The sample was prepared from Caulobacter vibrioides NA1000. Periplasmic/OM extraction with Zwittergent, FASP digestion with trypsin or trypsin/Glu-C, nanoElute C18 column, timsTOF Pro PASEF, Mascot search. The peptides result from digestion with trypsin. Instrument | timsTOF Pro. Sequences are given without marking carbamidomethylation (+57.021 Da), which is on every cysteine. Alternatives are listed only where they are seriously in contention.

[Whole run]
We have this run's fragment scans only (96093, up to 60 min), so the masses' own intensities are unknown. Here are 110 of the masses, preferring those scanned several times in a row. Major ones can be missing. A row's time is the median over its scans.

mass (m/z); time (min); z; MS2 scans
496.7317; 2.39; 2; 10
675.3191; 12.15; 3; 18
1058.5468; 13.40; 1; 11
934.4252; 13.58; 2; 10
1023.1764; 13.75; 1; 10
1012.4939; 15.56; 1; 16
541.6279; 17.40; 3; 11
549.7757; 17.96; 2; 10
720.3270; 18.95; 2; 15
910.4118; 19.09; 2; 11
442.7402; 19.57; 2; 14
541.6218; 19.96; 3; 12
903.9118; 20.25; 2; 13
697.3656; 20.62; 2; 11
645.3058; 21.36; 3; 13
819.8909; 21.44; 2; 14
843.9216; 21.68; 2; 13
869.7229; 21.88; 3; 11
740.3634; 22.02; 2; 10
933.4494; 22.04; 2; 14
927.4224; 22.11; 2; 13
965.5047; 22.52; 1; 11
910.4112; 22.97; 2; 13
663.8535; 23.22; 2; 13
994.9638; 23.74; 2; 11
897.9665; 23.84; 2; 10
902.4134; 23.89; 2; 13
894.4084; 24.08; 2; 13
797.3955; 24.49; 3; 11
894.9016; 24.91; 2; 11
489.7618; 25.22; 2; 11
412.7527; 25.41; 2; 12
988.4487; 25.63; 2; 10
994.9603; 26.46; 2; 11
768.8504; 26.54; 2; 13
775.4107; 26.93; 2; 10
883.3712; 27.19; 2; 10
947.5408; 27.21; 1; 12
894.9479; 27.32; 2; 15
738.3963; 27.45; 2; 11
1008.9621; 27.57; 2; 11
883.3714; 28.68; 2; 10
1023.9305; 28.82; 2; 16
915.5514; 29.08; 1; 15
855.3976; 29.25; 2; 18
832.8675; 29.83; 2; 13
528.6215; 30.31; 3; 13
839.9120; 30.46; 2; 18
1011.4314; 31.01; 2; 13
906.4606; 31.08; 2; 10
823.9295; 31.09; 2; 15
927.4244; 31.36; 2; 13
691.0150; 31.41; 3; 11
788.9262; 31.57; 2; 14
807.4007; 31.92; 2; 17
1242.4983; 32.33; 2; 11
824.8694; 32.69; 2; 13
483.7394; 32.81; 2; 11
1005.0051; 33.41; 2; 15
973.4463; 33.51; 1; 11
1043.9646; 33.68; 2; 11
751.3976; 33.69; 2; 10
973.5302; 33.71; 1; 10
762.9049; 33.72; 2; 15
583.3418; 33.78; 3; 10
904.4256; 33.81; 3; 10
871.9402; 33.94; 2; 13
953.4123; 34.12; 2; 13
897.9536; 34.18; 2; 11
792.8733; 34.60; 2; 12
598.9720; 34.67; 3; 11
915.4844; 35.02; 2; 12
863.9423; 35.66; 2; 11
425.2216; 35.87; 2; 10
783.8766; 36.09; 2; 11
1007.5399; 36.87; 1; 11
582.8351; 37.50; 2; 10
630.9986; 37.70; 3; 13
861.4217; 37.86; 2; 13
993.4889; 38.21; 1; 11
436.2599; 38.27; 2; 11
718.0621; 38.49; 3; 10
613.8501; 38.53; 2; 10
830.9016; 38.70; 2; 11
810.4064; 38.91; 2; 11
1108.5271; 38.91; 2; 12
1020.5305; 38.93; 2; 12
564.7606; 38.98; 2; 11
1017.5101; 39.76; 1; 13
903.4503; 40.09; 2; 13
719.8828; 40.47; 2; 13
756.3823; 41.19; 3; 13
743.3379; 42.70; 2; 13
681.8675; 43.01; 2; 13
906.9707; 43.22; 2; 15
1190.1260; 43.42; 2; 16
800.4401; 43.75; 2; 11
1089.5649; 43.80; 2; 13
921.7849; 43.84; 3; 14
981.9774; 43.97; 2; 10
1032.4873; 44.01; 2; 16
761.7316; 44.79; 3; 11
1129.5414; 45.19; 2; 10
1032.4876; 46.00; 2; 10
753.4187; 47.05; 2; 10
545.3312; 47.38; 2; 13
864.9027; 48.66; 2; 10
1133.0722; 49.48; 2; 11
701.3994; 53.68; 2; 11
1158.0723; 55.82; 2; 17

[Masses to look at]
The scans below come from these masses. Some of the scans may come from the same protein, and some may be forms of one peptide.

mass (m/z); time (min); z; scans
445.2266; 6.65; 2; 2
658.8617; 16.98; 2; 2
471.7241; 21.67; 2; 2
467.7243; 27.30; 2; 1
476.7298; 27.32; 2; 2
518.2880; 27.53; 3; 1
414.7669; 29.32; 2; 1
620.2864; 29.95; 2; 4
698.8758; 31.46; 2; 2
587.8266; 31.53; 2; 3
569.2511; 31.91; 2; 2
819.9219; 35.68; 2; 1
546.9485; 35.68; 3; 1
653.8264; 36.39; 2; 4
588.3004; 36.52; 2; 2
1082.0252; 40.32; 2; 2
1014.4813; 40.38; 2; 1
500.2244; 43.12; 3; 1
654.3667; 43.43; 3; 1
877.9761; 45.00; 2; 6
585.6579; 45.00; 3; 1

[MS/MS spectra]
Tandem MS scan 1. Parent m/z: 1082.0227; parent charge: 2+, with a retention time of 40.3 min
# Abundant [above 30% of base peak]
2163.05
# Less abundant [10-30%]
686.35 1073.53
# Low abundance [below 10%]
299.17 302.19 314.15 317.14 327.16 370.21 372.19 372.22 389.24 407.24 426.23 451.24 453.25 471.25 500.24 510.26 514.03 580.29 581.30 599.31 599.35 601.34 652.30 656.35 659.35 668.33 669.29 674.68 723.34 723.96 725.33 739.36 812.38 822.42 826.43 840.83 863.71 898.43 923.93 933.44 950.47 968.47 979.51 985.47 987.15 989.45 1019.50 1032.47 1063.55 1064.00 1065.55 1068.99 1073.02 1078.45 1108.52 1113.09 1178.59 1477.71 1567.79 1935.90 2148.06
Peak identities:
451.24	y3 +FER
652.30	y5 +SN
723.34	y6 +A
822.42	y7 +V
950.47	y8 +Q
1063.55	y9 +I
1178.59	y10 +D
1477.71	y13 +PAM
739.36	y13++
1935.90	y18
968.47	y18++
299.17	b4
370.21	b5 +A
471.25	b6 +T
599.31	b7 +Q
686.35	b8 +S
985.47	b11 +PAM
933.44	y8-NH3
923.93	y17-H2O++
453.25	b6-H2O
581.30	b7-H2O
668.33	b8-H2O
1073.02	prec-H2O++
1073.53	prec-NH3++
2163.05	prec
317.14	TQS internal
Match: GAVAATQSPAMDIQVASNFER - 99%
From: Threonine synthase (CCNA_03510, A0A0H3CCG0)

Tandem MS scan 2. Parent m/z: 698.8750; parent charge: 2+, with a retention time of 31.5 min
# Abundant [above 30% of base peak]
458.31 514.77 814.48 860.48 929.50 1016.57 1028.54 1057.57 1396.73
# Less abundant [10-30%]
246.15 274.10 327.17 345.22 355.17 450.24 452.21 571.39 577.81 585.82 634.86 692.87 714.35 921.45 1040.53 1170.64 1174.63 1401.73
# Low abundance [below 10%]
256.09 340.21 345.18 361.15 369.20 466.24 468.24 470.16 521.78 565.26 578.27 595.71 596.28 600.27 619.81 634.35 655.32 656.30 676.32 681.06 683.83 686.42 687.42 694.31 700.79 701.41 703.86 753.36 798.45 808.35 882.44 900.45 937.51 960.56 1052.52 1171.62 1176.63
Peak identities:
246.15	y2 +AR
345.22	y3 +V
458.31	y4 +I
571.39	y5 +I
686.42	y6 +D
814.48	y7 +Q
929.50	y8 +D
1057.57	y9 +Q
1170.64	y10 +I
585.82	y10++
634.35	y11++ +P
468.24	b4
1052.52	b9
1040.53	y9-NH3
450.24	b4-H2O
565.26	b5-H2O
694.31	b6-NH3
808.35	b7-H2O
Match: EPIQDQDIIVAR - 65% or EPLQDQDIIVAR - 35%
Mass alone cannot separate the I and L versions.
From: Methyltransferase (CCNA_01978, A0A0H3C980)

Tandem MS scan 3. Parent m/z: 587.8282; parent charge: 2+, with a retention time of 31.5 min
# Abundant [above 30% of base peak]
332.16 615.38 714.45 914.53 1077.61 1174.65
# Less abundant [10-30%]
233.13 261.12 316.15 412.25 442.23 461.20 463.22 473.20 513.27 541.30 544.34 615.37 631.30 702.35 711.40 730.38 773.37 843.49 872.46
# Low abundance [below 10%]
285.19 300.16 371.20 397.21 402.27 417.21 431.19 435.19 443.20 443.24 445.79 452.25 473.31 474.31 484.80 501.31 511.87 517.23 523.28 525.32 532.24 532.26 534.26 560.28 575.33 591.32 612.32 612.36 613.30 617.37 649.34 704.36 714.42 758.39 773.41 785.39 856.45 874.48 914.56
Peak identities:
402.27	y4
473.31	y5 +A
544.34	y6 +A
615.38	y7 +A
714.45	y8 +V
843.49	y9 +E
914.53	y10 +A
1077.61	y11 +Y
261.12	b2 +PY
332.16	b3 +A
461.20	b4 +E
560.28	b5 +V
631.30	b6 +A
702.35	b7 +A
773.37	b8 +A
872.46	b9 +V
285.19	y3-H2O
443.20	b4-H2O
613.30	b6-H2O
233.13	a2
1174.65	prec
463.22	YAEV internal
Match: PYAEVAAAVVGK - 99%
From: Threonine synthase (CCNA_03510, A0A0H3CCG0)

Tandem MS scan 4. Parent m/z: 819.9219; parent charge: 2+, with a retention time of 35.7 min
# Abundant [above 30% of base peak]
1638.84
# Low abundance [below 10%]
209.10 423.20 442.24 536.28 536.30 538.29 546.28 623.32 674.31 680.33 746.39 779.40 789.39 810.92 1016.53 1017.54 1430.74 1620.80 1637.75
Peak identities:
546.28	y4
746.39	y6 +SI
1016.53	y9 +GVN
1430.74	y13
209.10	b2 +HA
423.20	b4 +VD
536.28	b5 +L
623.32	b6 +S
680.33	b7 +G
779.40	b8 +V
538.29	b11-H2O++
810.92	prec-H2O++
1638.84	prec
1017.54	y9 13C
Match: HAVDLSGVNSINWAR - 99%
From: Threonine synthase (CCNA_03510, A0A0H3CCG0)

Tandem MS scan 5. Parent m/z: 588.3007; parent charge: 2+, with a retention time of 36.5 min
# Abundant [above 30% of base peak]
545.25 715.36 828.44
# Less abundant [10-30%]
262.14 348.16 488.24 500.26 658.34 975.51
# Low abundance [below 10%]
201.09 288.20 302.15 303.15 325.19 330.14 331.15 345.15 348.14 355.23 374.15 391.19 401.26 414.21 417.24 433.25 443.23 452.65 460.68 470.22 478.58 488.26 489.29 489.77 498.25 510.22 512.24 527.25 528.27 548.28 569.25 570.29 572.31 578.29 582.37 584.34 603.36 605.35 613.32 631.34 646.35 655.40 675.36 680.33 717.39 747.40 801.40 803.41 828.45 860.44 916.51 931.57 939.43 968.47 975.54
Peak identities:
262.14	y2 +DK
391.19	y3 +E
488.24	y4 +P
545.25	y5 +G
658.34	y6 +L
715.36	y7 +G
828.44	y8 +L
975.51	y9 +F
488.26	y9++
201.09	b2 +EA
348.16	b3 +F
631.34	b6 +LGL
374.15	y3-NH3
470.22	y4-H2O
527.25	y5-H2O
330.14	b3-H2O
443.23	b4-H2O
500.26	b5-H2O
613.32	b6-H2O
Match: EAFLGLGPEDK - 99%
From: YdcF-like family protein (CCNA_02301, A0A0H3C9H1)

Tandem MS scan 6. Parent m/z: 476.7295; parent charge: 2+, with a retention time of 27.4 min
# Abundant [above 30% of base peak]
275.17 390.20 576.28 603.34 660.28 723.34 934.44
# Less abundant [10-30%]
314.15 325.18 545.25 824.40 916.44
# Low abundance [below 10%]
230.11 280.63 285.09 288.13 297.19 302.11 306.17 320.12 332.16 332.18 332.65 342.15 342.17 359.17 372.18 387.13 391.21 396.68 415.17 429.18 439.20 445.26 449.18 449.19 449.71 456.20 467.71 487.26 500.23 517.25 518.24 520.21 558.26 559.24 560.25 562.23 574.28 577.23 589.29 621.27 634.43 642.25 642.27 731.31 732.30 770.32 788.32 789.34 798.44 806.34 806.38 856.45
Peak identities:
275.17	y3 +AGK
390.20	y4 +D
576.28	y5 +W
723.34	y6 +F
824.40	y7 +T
806.34	b7
372.18	y4-H2O
558.26	y5-H2O
559.24	y5-NH3
806.38	y7-H2O
359.17	b3-H2O
545.25	b4-H2O
660.28	b5-H2O
731.31	b6-H2O
732.30	b6-NH3
520.21	FWDA internal
Match: QTFWDAGK - 99%
From: Succinate dehydrogenase cytochrome b556 subunit (sdhC, A0A0H3CDW7)

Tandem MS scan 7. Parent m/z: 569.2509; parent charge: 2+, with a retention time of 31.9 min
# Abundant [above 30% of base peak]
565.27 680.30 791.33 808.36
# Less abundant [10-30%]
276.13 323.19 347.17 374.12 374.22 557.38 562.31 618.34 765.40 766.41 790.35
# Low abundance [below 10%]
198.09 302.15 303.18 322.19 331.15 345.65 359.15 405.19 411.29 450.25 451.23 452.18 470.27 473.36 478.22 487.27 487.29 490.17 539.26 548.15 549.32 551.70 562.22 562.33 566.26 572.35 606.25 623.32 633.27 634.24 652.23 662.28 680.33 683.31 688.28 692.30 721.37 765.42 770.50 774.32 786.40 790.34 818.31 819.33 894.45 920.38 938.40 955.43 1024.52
Peak identities:
322.19	y2 +FR
450.25	y3 +Q
565.27	y4 +D
680.30	y5 +D
808.36	y6 +Q
955.43	y7 +F
478.22	y7++
790.35	y6-H2O
791.33	y6-NH3
938.40	y7-NH3
302.15	a3
276.13	FQ internal
347.17	AFQ internal
Match: (pyro)-QAFQDDQFR - 99%
From: Threonine synthase (CCNA_03510, A0A0H3CCG0)
Probable co-eluting peptide: DEEFMLAQR (2+), giving y2 303.18, b3 374.12, y3 374.22, y5 618.34, b5 652.23, y6 765.40, y7 894.45

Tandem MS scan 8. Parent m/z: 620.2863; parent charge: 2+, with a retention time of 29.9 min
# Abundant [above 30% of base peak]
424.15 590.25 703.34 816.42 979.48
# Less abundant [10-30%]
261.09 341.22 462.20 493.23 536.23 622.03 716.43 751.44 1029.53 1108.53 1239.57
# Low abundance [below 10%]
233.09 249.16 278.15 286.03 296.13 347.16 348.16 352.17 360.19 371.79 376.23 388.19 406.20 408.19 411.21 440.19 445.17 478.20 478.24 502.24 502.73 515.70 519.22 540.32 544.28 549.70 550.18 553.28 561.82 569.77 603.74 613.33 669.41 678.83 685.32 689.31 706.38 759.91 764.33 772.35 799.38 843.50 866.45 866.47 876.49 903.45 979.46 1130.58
Peak identities:
347.16	y3 +DGR
462.20	y4 +D
590.25	y5 +Q
703.34	y6 +L
352.17	y6++
816.42	y7 +I
979.48	y8 +Y
1108.53	y9 +E
261.09	b2 +ME
424.15	b3 +Y
445.17	y4-NH3
685.32	y6-H2O
799.38	y7-NH3
519.22	b4-H2O
1239.57	prec
388.19	EYI-H2O internal
406.20	EYI internal
Match: MEYILQDDGR - 99%
From: Beta-xylanase (CCNA_03137, A0A0H3CBI1)

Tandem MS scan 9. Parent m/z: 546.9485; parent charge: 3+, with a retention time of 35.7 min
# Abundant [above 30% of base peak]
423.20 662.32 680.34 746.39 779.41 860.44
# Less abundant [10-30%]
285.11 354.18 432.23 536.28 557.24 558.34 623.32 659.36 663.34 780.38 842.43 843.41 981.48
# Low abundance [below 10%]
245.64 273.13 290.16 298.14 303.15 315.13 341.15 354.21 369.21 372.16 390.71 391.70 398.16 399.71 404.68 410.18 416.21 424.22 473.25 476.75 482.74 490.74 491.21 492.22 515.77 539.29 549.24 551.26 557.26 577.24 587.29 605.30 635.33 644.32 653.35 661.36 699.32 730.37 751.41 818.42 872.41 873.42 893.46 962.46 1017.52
Same neutral mass as scan 4, in a different charge state and at about the same time. The peaks in common include scan 4's b4, b5, b6, b7, b8 and y6.
Peak identities:
432.23	y3 +WAR
659.36	y5 +IN
746.39	y6 +S
860.44	y7 +N
423.20	b4
536.28	b5 +L
623.32	b6 +S
680.34	b7 +G
779.41	b8 +V
893.46	b9 +N
490.74	b10++ +S
842.43	y7-H2O
843.41	y7-NH3
290.16	b3-H2O
605.30	b6-H2O
303.15	b6-H2O++
662.32	b7-H2O
962.46	b10-H2O
751.41	a8
372.16	NWA internal
Match: HAVDLSGVNSINWAR - 99%
From: Threonine synthase (CCNA_03510, A0A0H3CCG0)

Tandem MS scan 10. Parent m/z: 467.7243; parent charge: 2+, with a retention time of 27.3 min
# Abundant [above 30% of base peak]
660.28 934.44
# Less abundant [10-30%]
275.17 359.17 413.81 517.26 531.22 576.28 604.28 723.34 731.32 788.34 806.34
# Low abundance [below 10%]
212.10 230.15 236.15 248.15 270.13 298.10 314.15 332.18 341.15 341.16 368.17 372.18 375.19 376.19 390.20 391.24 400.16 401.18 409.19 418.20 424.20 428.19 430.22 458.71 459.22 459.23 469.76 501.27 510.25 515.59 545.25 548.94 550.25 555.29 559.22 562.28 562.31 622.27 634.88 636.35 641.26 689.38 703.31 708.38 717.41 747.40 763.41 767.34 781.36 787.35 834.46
Compared with scan 6, this peptide measures about 18.01 Da lighter. The peaks in common include that scan's y3, y4, y5 and y6. Shifted by that mass: that scan's b7 to 788.34.
Peak identities:
275.17	y3 +AGK
390.20	y4 +D
576.28	y5 +W
723.34	y6 +F
212.10	b2 +QT(-h2o)
359.17	b3 +F
545.25	b4 +W
660.28	b5 +D
731.32	b6 +A
788.34	b7 +G
372.18	y4-H2O
341.16	b3-H2O
517.26	a4
458.71	prec-H2O++
459.22	prec-NH3++
934.44	prec
Match: QT(-h2o)FWDAGK - 90%
From: Succinate dehydrogenase cytochrome b556 subunit (sdhC, A0A0H3CDW7)

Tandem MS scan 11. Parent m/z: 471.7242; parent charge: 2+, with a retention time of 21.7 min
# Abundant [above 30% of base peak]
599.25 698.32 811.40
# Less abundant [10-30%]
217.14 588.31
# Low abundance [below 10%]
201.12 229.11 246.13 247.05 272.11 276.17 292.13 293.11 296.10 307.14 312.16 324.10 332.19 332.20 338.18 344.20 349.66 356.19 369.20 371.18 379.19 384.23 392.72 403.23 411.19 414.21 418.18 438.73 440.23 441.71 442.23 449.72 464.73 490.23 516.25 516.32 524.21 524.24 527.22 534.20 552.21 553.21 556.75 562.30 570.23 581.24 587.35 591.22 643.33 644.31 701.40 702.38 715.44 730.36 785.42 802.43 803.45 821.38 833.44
Peak identities:
307.14	y2 +CK
599.25	y4 +EY
698.32	y5 +V
349.66	y5++
811.40	y6 +I
344.20	b3 +MIV
581.24	y4-H2O
217.14	a2
293.11	EY internal
552.21	VEYC internal
Match: MIVEYCK - 95%
From: YdcF-like family protein (CCNA_02301, A0A0H3C9H1)

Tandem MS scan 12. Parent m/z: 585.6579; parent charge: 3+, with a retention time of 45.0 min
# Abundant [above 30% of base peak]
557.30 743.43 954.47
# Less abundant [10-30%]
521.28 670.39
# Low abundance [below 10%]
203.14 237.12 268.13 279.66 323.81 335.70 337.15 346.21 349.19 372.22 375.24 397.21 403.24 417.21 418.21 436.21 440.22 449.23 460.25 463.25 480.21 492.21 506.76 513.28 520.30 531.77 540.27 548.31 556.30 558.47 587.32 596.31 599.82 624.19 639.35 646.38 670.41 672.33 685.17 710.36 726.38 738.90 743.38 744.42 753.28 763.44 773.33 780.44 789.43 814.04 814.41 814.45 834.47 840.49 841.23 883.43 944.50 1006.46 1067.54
Peak identities:
460.25	y4
557.30	y5 +P
670.39	y6 +L
335.70	y6++
840.49	y8 +GL
672.33	b6
743.38	b7 +A
814.41	b8 +A
540.27	y5-NH3
954.47	b10-H2O
1067.54	b11-H2O
397.21	PEAV internal
596.31	PEAVQA internal
Match: FPEAVQAATGLLPSTPR - 90%
From: Threonine synthase (CCNA_03510, A0A0H3CCG0)

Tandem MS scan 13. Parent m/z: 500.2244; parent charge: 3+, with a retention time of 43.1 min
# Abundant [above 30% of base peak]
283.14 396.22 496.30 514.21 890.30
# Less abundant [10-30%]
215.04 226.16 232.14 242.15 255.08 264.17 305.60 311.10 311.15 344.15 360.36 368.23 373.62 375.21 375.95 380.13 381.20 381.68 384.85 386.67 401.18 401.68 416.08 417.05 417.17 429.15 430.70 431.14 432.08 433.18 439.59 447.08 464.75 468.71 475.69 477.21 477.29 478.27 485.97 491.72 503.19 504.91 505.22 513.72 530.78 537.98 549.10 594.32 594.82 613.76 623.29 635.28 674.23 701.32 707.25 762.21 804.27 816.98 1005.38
Peak identities: none made
Match: no confident match

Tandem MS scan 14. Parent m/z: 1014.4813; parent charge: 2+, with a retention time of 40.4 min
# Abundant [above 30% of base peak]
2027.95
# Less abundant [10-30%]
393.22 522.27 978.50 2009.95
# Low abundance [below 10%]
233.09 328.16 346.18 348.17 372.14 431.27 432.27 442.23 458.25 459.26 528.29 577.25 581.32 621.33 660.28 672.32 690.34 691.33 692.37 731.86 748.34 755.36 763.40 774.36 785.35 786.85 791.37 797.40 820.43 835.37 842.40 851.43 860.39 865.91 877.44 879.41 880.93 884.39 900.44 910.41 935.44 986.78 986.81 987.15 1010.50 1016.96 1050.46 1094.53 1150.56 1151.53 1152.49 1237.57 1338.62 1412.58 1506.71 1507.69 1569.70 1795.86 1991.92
Peak identities:
393.22	y3 +AFR
522.27	y4 +E
621.33	y5 +V
692.37	y6 +A
763.40	y7 +A
820.43	y8 +G
877.44	y9 +G
978.50	y10 +T
1150.56	y12 +GD
1237.57	y13 +S
1338.62	y14 +T
1569.70	y16 +CA
785.35	y16++
1795.86	y18 +II
233.09	b2 +MT
346.18	b3 +I
459.26	b4 +I
690.34	b6 +CA
791.37	b7 +T
935.44	b9 +SG
1050.46	b10 +D
1506.71	b16
328.16	b3-H2O
672.32	b6-H2O
860.39	b8-H2O
431.27	a4
2027.95	prec
Match: MTIICATSGDTGGAAVEAFR - 99%
From: Threonine synthase (CCNA_03510, A0A0H3CCG0)

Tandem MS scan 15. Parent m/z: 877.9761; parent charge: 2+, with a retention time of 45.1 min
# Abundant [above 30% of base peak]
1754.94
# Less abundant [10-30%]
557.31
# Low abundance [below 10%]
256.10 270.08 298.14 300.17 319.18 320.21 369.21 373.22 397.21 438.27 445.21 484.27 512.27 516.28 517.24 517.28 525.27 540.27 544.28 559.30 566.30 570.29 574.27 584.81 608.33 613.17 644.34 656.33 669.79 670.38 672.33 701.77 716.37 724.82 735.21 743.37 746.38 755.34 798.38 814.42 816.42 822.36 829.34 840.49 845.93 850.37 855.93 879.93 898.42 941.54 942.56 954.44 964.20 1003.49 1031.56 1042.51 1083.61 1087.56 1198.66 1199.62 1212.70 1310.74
The same neutral mass as scan 12, in a different charge state and at about the same time. Shared peaks include that scan's b6, b7, b8, y5, y6 and y8.
Peak identities:
373.22	y3 +TPR
557.31	y5 +PS
670.38	y6 +L
840.49	y8 +GL
941.54	y9 +T
1083.61	y11 +AA
1310.74	y13 +VQ
445.21	b4
544.28	b5 +V
672.33	b6 +Q
743.37	b7 +A
814.42	b8 +A
1198.66	b12
540.27	y5-NH3
898.42	b9-NH3
516.28	a5
644.34	a6
1754.94	prec
298.14	PEA internal
397.21	PEAV internal
525.27	PEAVQ internal
Match: FPEAVQAATGLLPSTPR - 99%
From: Threonine synthase (CCNA_03510, A0A0H3CCG0)

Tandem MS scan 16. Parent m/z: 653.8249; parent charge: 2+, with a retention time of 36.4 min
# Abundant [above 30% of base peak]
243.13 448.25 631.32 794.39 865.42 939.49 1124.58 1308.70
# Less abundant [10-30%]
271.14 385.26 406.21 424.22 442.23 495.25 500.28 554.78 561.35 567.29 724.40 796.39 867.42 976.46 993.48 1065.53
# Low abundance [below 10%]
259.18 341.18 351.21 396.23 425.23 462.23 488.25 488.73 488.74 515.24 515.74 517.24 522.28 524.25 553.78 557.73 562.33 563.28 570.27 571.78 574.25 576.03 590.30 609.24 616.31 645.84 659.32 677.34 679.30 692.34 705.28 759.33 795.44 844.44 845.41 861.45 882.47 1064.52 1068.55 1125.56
Peak identities:
385.26	y3 +LPR
500.28	y4 +D
631.32	y5 +M
794.39	y6 +Y
865.42	y7 +A
993.48	y8 +Q
1064.52	y9 +A
243.13	b2 +EL
442.23	b4 +AQ
976.46	y8-NH3
488.73	y8-NH3++
524.25	y9-NH3++
424.22	b4-H2O
495.25	b5-H2O
271.14	AQA internal
Match: ELAQAYMDLPR - 99%
From: Beta-xylanase (CCNA_03137, A0A0H3CBI1)

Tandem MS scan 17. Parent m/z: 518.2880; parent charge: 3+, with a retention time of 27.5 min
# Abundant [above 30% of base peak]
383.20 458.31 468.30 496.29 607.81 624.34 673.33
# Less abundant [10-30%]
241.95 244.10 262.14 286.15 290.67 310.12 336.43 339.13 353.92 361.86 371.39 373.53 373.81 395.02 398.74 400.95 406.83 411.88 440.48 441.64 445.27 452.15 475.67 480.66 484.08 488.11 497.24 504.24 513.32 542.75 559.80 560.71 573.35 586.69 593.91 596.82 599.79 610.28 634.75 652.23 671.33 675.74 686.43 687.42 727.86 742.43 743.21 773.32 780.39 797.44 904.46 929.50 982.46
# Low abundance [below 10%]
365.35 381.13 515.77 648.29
Peak identities:
458.31	y4
686.43	y6 +DI
929.50	y8 +DQ
286.15	b2 +RE
383.20	b3 +P
496.29	b4 +I
624.34	b5 +Q
982.46	b8 +DQD
797.44	y7-NH3
398.74	y7-H2O++
468.30	a4
Match: REPIQDQDIIVAR - 65% or REPLQDQDIIVAR - 35%
Mass alone cannot separate the I and L versions.
From: Methyltransferase (CCNA_01978, A0A0H3C980)

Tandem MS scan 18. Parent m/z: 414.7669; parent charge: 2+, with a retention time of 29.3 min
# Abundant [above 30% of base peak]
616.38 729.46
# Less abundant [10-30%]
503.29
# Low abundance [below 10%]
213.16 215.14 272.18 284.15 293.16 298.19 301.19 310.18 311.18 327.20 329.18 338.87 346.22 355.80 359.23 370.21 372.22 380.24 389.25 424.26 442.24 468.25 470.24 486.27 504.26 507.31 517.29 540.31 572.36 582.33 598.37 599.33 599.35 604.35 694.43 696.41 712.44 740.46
Peak identities:
389.25	y3 +TLR
503.29	y4 +N
616.38	y5 +L
729.46	y6 +L
213.16	b2 +VL
372.22	y3-NH3
486.27	y4-NH3
598.37	y5-H2O
599.35	y5-NH3
712.44	y6-NH3
215.14	TL internal
329.18	LNT internal
Match: VLLNTLR - 98%
From: Methyltransferase (CCNA_01978, A0A0H3C980)

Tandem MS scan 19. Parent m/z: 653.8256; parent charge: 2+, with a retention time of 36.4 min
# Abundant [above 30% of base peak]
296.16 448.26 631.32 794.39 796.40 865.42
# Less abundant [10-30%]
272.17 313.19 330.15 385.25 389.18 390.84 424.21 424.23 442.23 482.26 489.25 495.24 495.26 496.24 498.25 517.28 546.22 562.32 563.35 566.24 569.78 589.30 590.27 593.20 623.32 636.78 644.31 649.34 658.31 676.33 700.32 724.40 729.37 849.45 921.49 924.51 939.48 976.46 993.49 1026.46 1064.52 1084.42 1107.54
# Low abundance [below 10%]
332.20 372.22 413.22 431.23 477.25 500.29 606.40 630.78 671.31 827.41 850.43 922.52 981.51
The same precursor as scan 16 and at about the same time. The peaks in common include scan 16's b4, y3, y4, y5, y6, y7, y8 and y9.
Peak identities:
272.17	y2 +PR
385.25	y3 +L
500.29	y4 +D
631.32	y5 +M
794.39	y6 +Y
865.42	y7 +A
993.49	y8 +Q
1064.52	y9 +A
589.30	y10++ +L
442.23	b4
676.33	b6 +AY
482.26	y4-H2O
389.18	y6-NH3++
976.46	y8-NH3
296.16	b3-H2O
424.21	b4-H2O
495.26	b5-H2O
496.24	b5-NH3
658.31	b6-H2O
313.19	LAQ internal
Match: ELAQAYMDLPR - 99%
From: Beta-xylanase (CCNA_03137, A0A0H3CBI1)

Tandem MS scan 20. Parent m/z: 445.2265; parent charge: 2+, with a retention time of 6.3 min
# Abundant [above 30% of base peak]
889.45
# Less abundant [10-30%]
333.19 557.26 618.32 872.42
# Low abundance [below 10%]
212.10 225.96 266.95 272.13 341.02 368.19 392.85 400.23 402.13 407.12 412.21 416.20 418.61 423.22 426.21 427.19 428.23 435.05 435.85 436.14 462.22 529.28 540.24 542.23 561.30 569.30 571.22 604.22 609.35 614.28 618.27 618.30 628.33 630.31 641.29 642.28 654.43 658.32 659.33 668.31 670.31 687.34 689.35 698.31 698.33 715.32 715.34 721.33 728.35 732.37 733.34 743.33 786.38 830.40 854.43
Peak identities:
333.19	y3 +TGR
561.30	y5 +VE
618.32	y6 +G
733.34	y7 +D
272.13	b2 +RD
428.23	b4 +GV
557.26	b5 +E
658.32	b6 +T
715.34	b7 +G
540.24	b5-NH3
641.29	b6-NH3
698.31	b7-NH3
400.23	a4
687.34	a7
889.45	prec
Match: RDGVETGR - 99%
From: Threonine synthase (CCNA_03510, A0A0H3CCG0)

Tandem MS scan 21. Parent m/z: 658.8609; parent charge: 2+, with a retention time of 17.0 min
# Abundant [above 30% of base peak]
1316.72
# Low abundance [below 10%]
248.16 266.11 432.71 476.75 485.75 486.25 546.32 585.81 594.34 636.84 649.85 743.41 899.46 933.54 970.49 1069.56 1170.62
Peak identities:
248.16	y2 +TK
546.32	y5 +QAV
594.34	y11++
899.46	b8
970.49	b9 +A
485.75	b9++
1069.56	b10 +V
1170.62	b11 +T
585.81	b11++
476.75	b9-H2O++
649.85	prec-H2O++
1316.72	prec
Match: EATRAEIQAVTK - 99%
From: YdcF-like family protein (CCNA_02301, A0A0H3C9H1)

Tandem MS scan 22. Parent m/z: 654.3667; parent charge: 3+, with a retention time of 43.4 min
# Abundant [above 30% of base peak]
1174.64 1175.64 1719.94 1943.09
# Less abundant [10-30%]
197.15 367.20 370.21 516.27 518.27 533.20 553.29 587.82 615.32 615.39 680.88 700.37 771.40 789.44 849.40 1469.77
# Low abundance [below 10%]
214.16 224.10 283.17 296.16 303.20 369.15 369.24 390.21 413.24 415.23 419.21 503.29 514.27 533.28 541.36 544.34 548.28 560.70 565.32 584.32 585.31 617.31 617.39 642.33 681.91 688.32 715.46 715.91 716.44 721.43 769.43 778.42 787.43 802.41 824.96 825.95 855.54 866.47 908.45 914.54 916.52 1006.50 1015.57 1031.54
Relative to scan 3, the neutral mass is about 786.44 Da heavier. The peaks in common include scan 3's y6, y7 and y10.
Peak identities:
303.20	y3 +VGK
544.34	y6 +AAV
615.39	y7 +A
914.54	y10 +AEV
1174.64	y12 +PY
587.82	y12++
715.91	y15++ +AGK
789.44	y16++ +F
824.96	y17++ +A
1719.94	y18 +A
787.43	b8
413.24	y9-H2O++
296.16	b3-NH3
367.20	b4-NH3
514.27	b5-NH3
584.32	b6-H2O
585.31	b6-NH3
642.33	b7-NH3
769.43	b8-H2O
866.47	b9-H2O
615.32	b12-H2O++
700.37	b14-H2O++
771.40	b16-H2O++
214.16	a2
Match: QIAAFAGKPYAEVAAAVVGK - 90%
From: Threonine synthase (CCNA_03510, A0A0H3CCG0)

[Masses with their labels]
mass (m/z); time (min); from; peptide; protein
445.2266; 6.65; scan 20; RDGVETGR; Threonine synthase (A0A0H3CCG0)
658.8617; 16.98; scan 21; EATRAEIQAVTK; YdcF-like family protein (A0A0H3C9H1)
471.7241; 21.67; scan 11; MIVEYCK; YdcF-like family protein (A0A0H3C9H1)
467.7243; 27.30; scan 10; QT(-h2o)FWDAGK; sdhC
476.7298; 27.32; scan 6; QTFWDAGK; sdhC
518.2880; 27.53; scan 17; REPIQDQDIIVAR (I or L uncertain); Methyltransferase (A0A0H3C980)
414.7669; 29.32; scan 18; VLLNTLR; Methyltransferase (A0A0H3C980)
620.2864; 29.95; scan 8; MEYILQDDGR; Beta-xylanase (A0A0H3CBI1)
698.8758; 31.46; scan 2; EPIQDQDIIVAR (I or L uncertain); Methyltransferase (A0A0H3C980)
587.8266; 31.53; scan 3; PYAEVAAAVVGK; Threonine synthase (A0A0H3CCG0)
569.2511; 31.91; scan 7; (pyro)-QAFQDDQFR; Threonine synthase (A0A0H3CCG0)
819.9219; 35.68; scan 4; HAVDLSGVNSINWAR; Threonine synthase (A0A0H3CCG0)
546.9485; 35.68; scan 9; HAVDLSGVNSINWAR; Threonine synthase (A0A0H3CCG0)
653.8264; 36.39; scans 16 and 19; ELAQAYMDLPR; Beta-xylanase (A0A0H3CBI1)
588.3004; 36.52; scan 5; EAFLGLGPEDK; YdcF-like family protein (A0A0H3C9H1)
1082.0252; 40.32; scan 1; GAVAATQSPAMDIQVASNFER; Threonine synthase (A0A0H3CCG0)
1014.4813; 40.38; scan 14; MTIICATSGDTGGAAVEAFR; Threonine synthase (A0A0H3CCG0)
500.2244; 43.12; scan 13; unknown; -
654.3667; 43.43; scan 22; QIAAFAGKPYAEVAAAVVGK; Threonine synthase (A0A0H3CCG0)
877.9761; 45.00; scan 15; FPEAVQAATGLLPSTPR; Threonine synthase (A0A0H3CCG0)
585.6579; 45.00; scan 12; FPEAVQAATGLLPSTPR; Threonine synthase (A0A0H3CCG0)

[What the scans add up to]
- Scans 1, 3, 4, 7, 9, 12, 14, 15, 20 and 22: 8 peptides of Threonine synthase (CCNA_03510, A0A0H3CCG0). These scans cover residues 42-61, 134-153, 203-226, 298-318, 326-333 and 416-432 of its 465 residues.
- Scans 2, 17 and 18: 3 peptides of Methyltransferase (CCNA_01978, A0A0H3C980). These scans cover residues 3-9 and 268-280 of its 283 residues.
- Scans 5, 11 and 21: 3 peptides of YdcF-like family protein (CCNA_02301, A0A0H3C9H1). These scans cover residues 74-85, 172-178 and 186-196 of its 205 residues.
- Scans 8, 16 and 19: 2 peptides of Beta-xylanase (CCNA_03137, A0A0H3CBI1). These scans cover residues 74-83 and 290-300 of its 352 residues.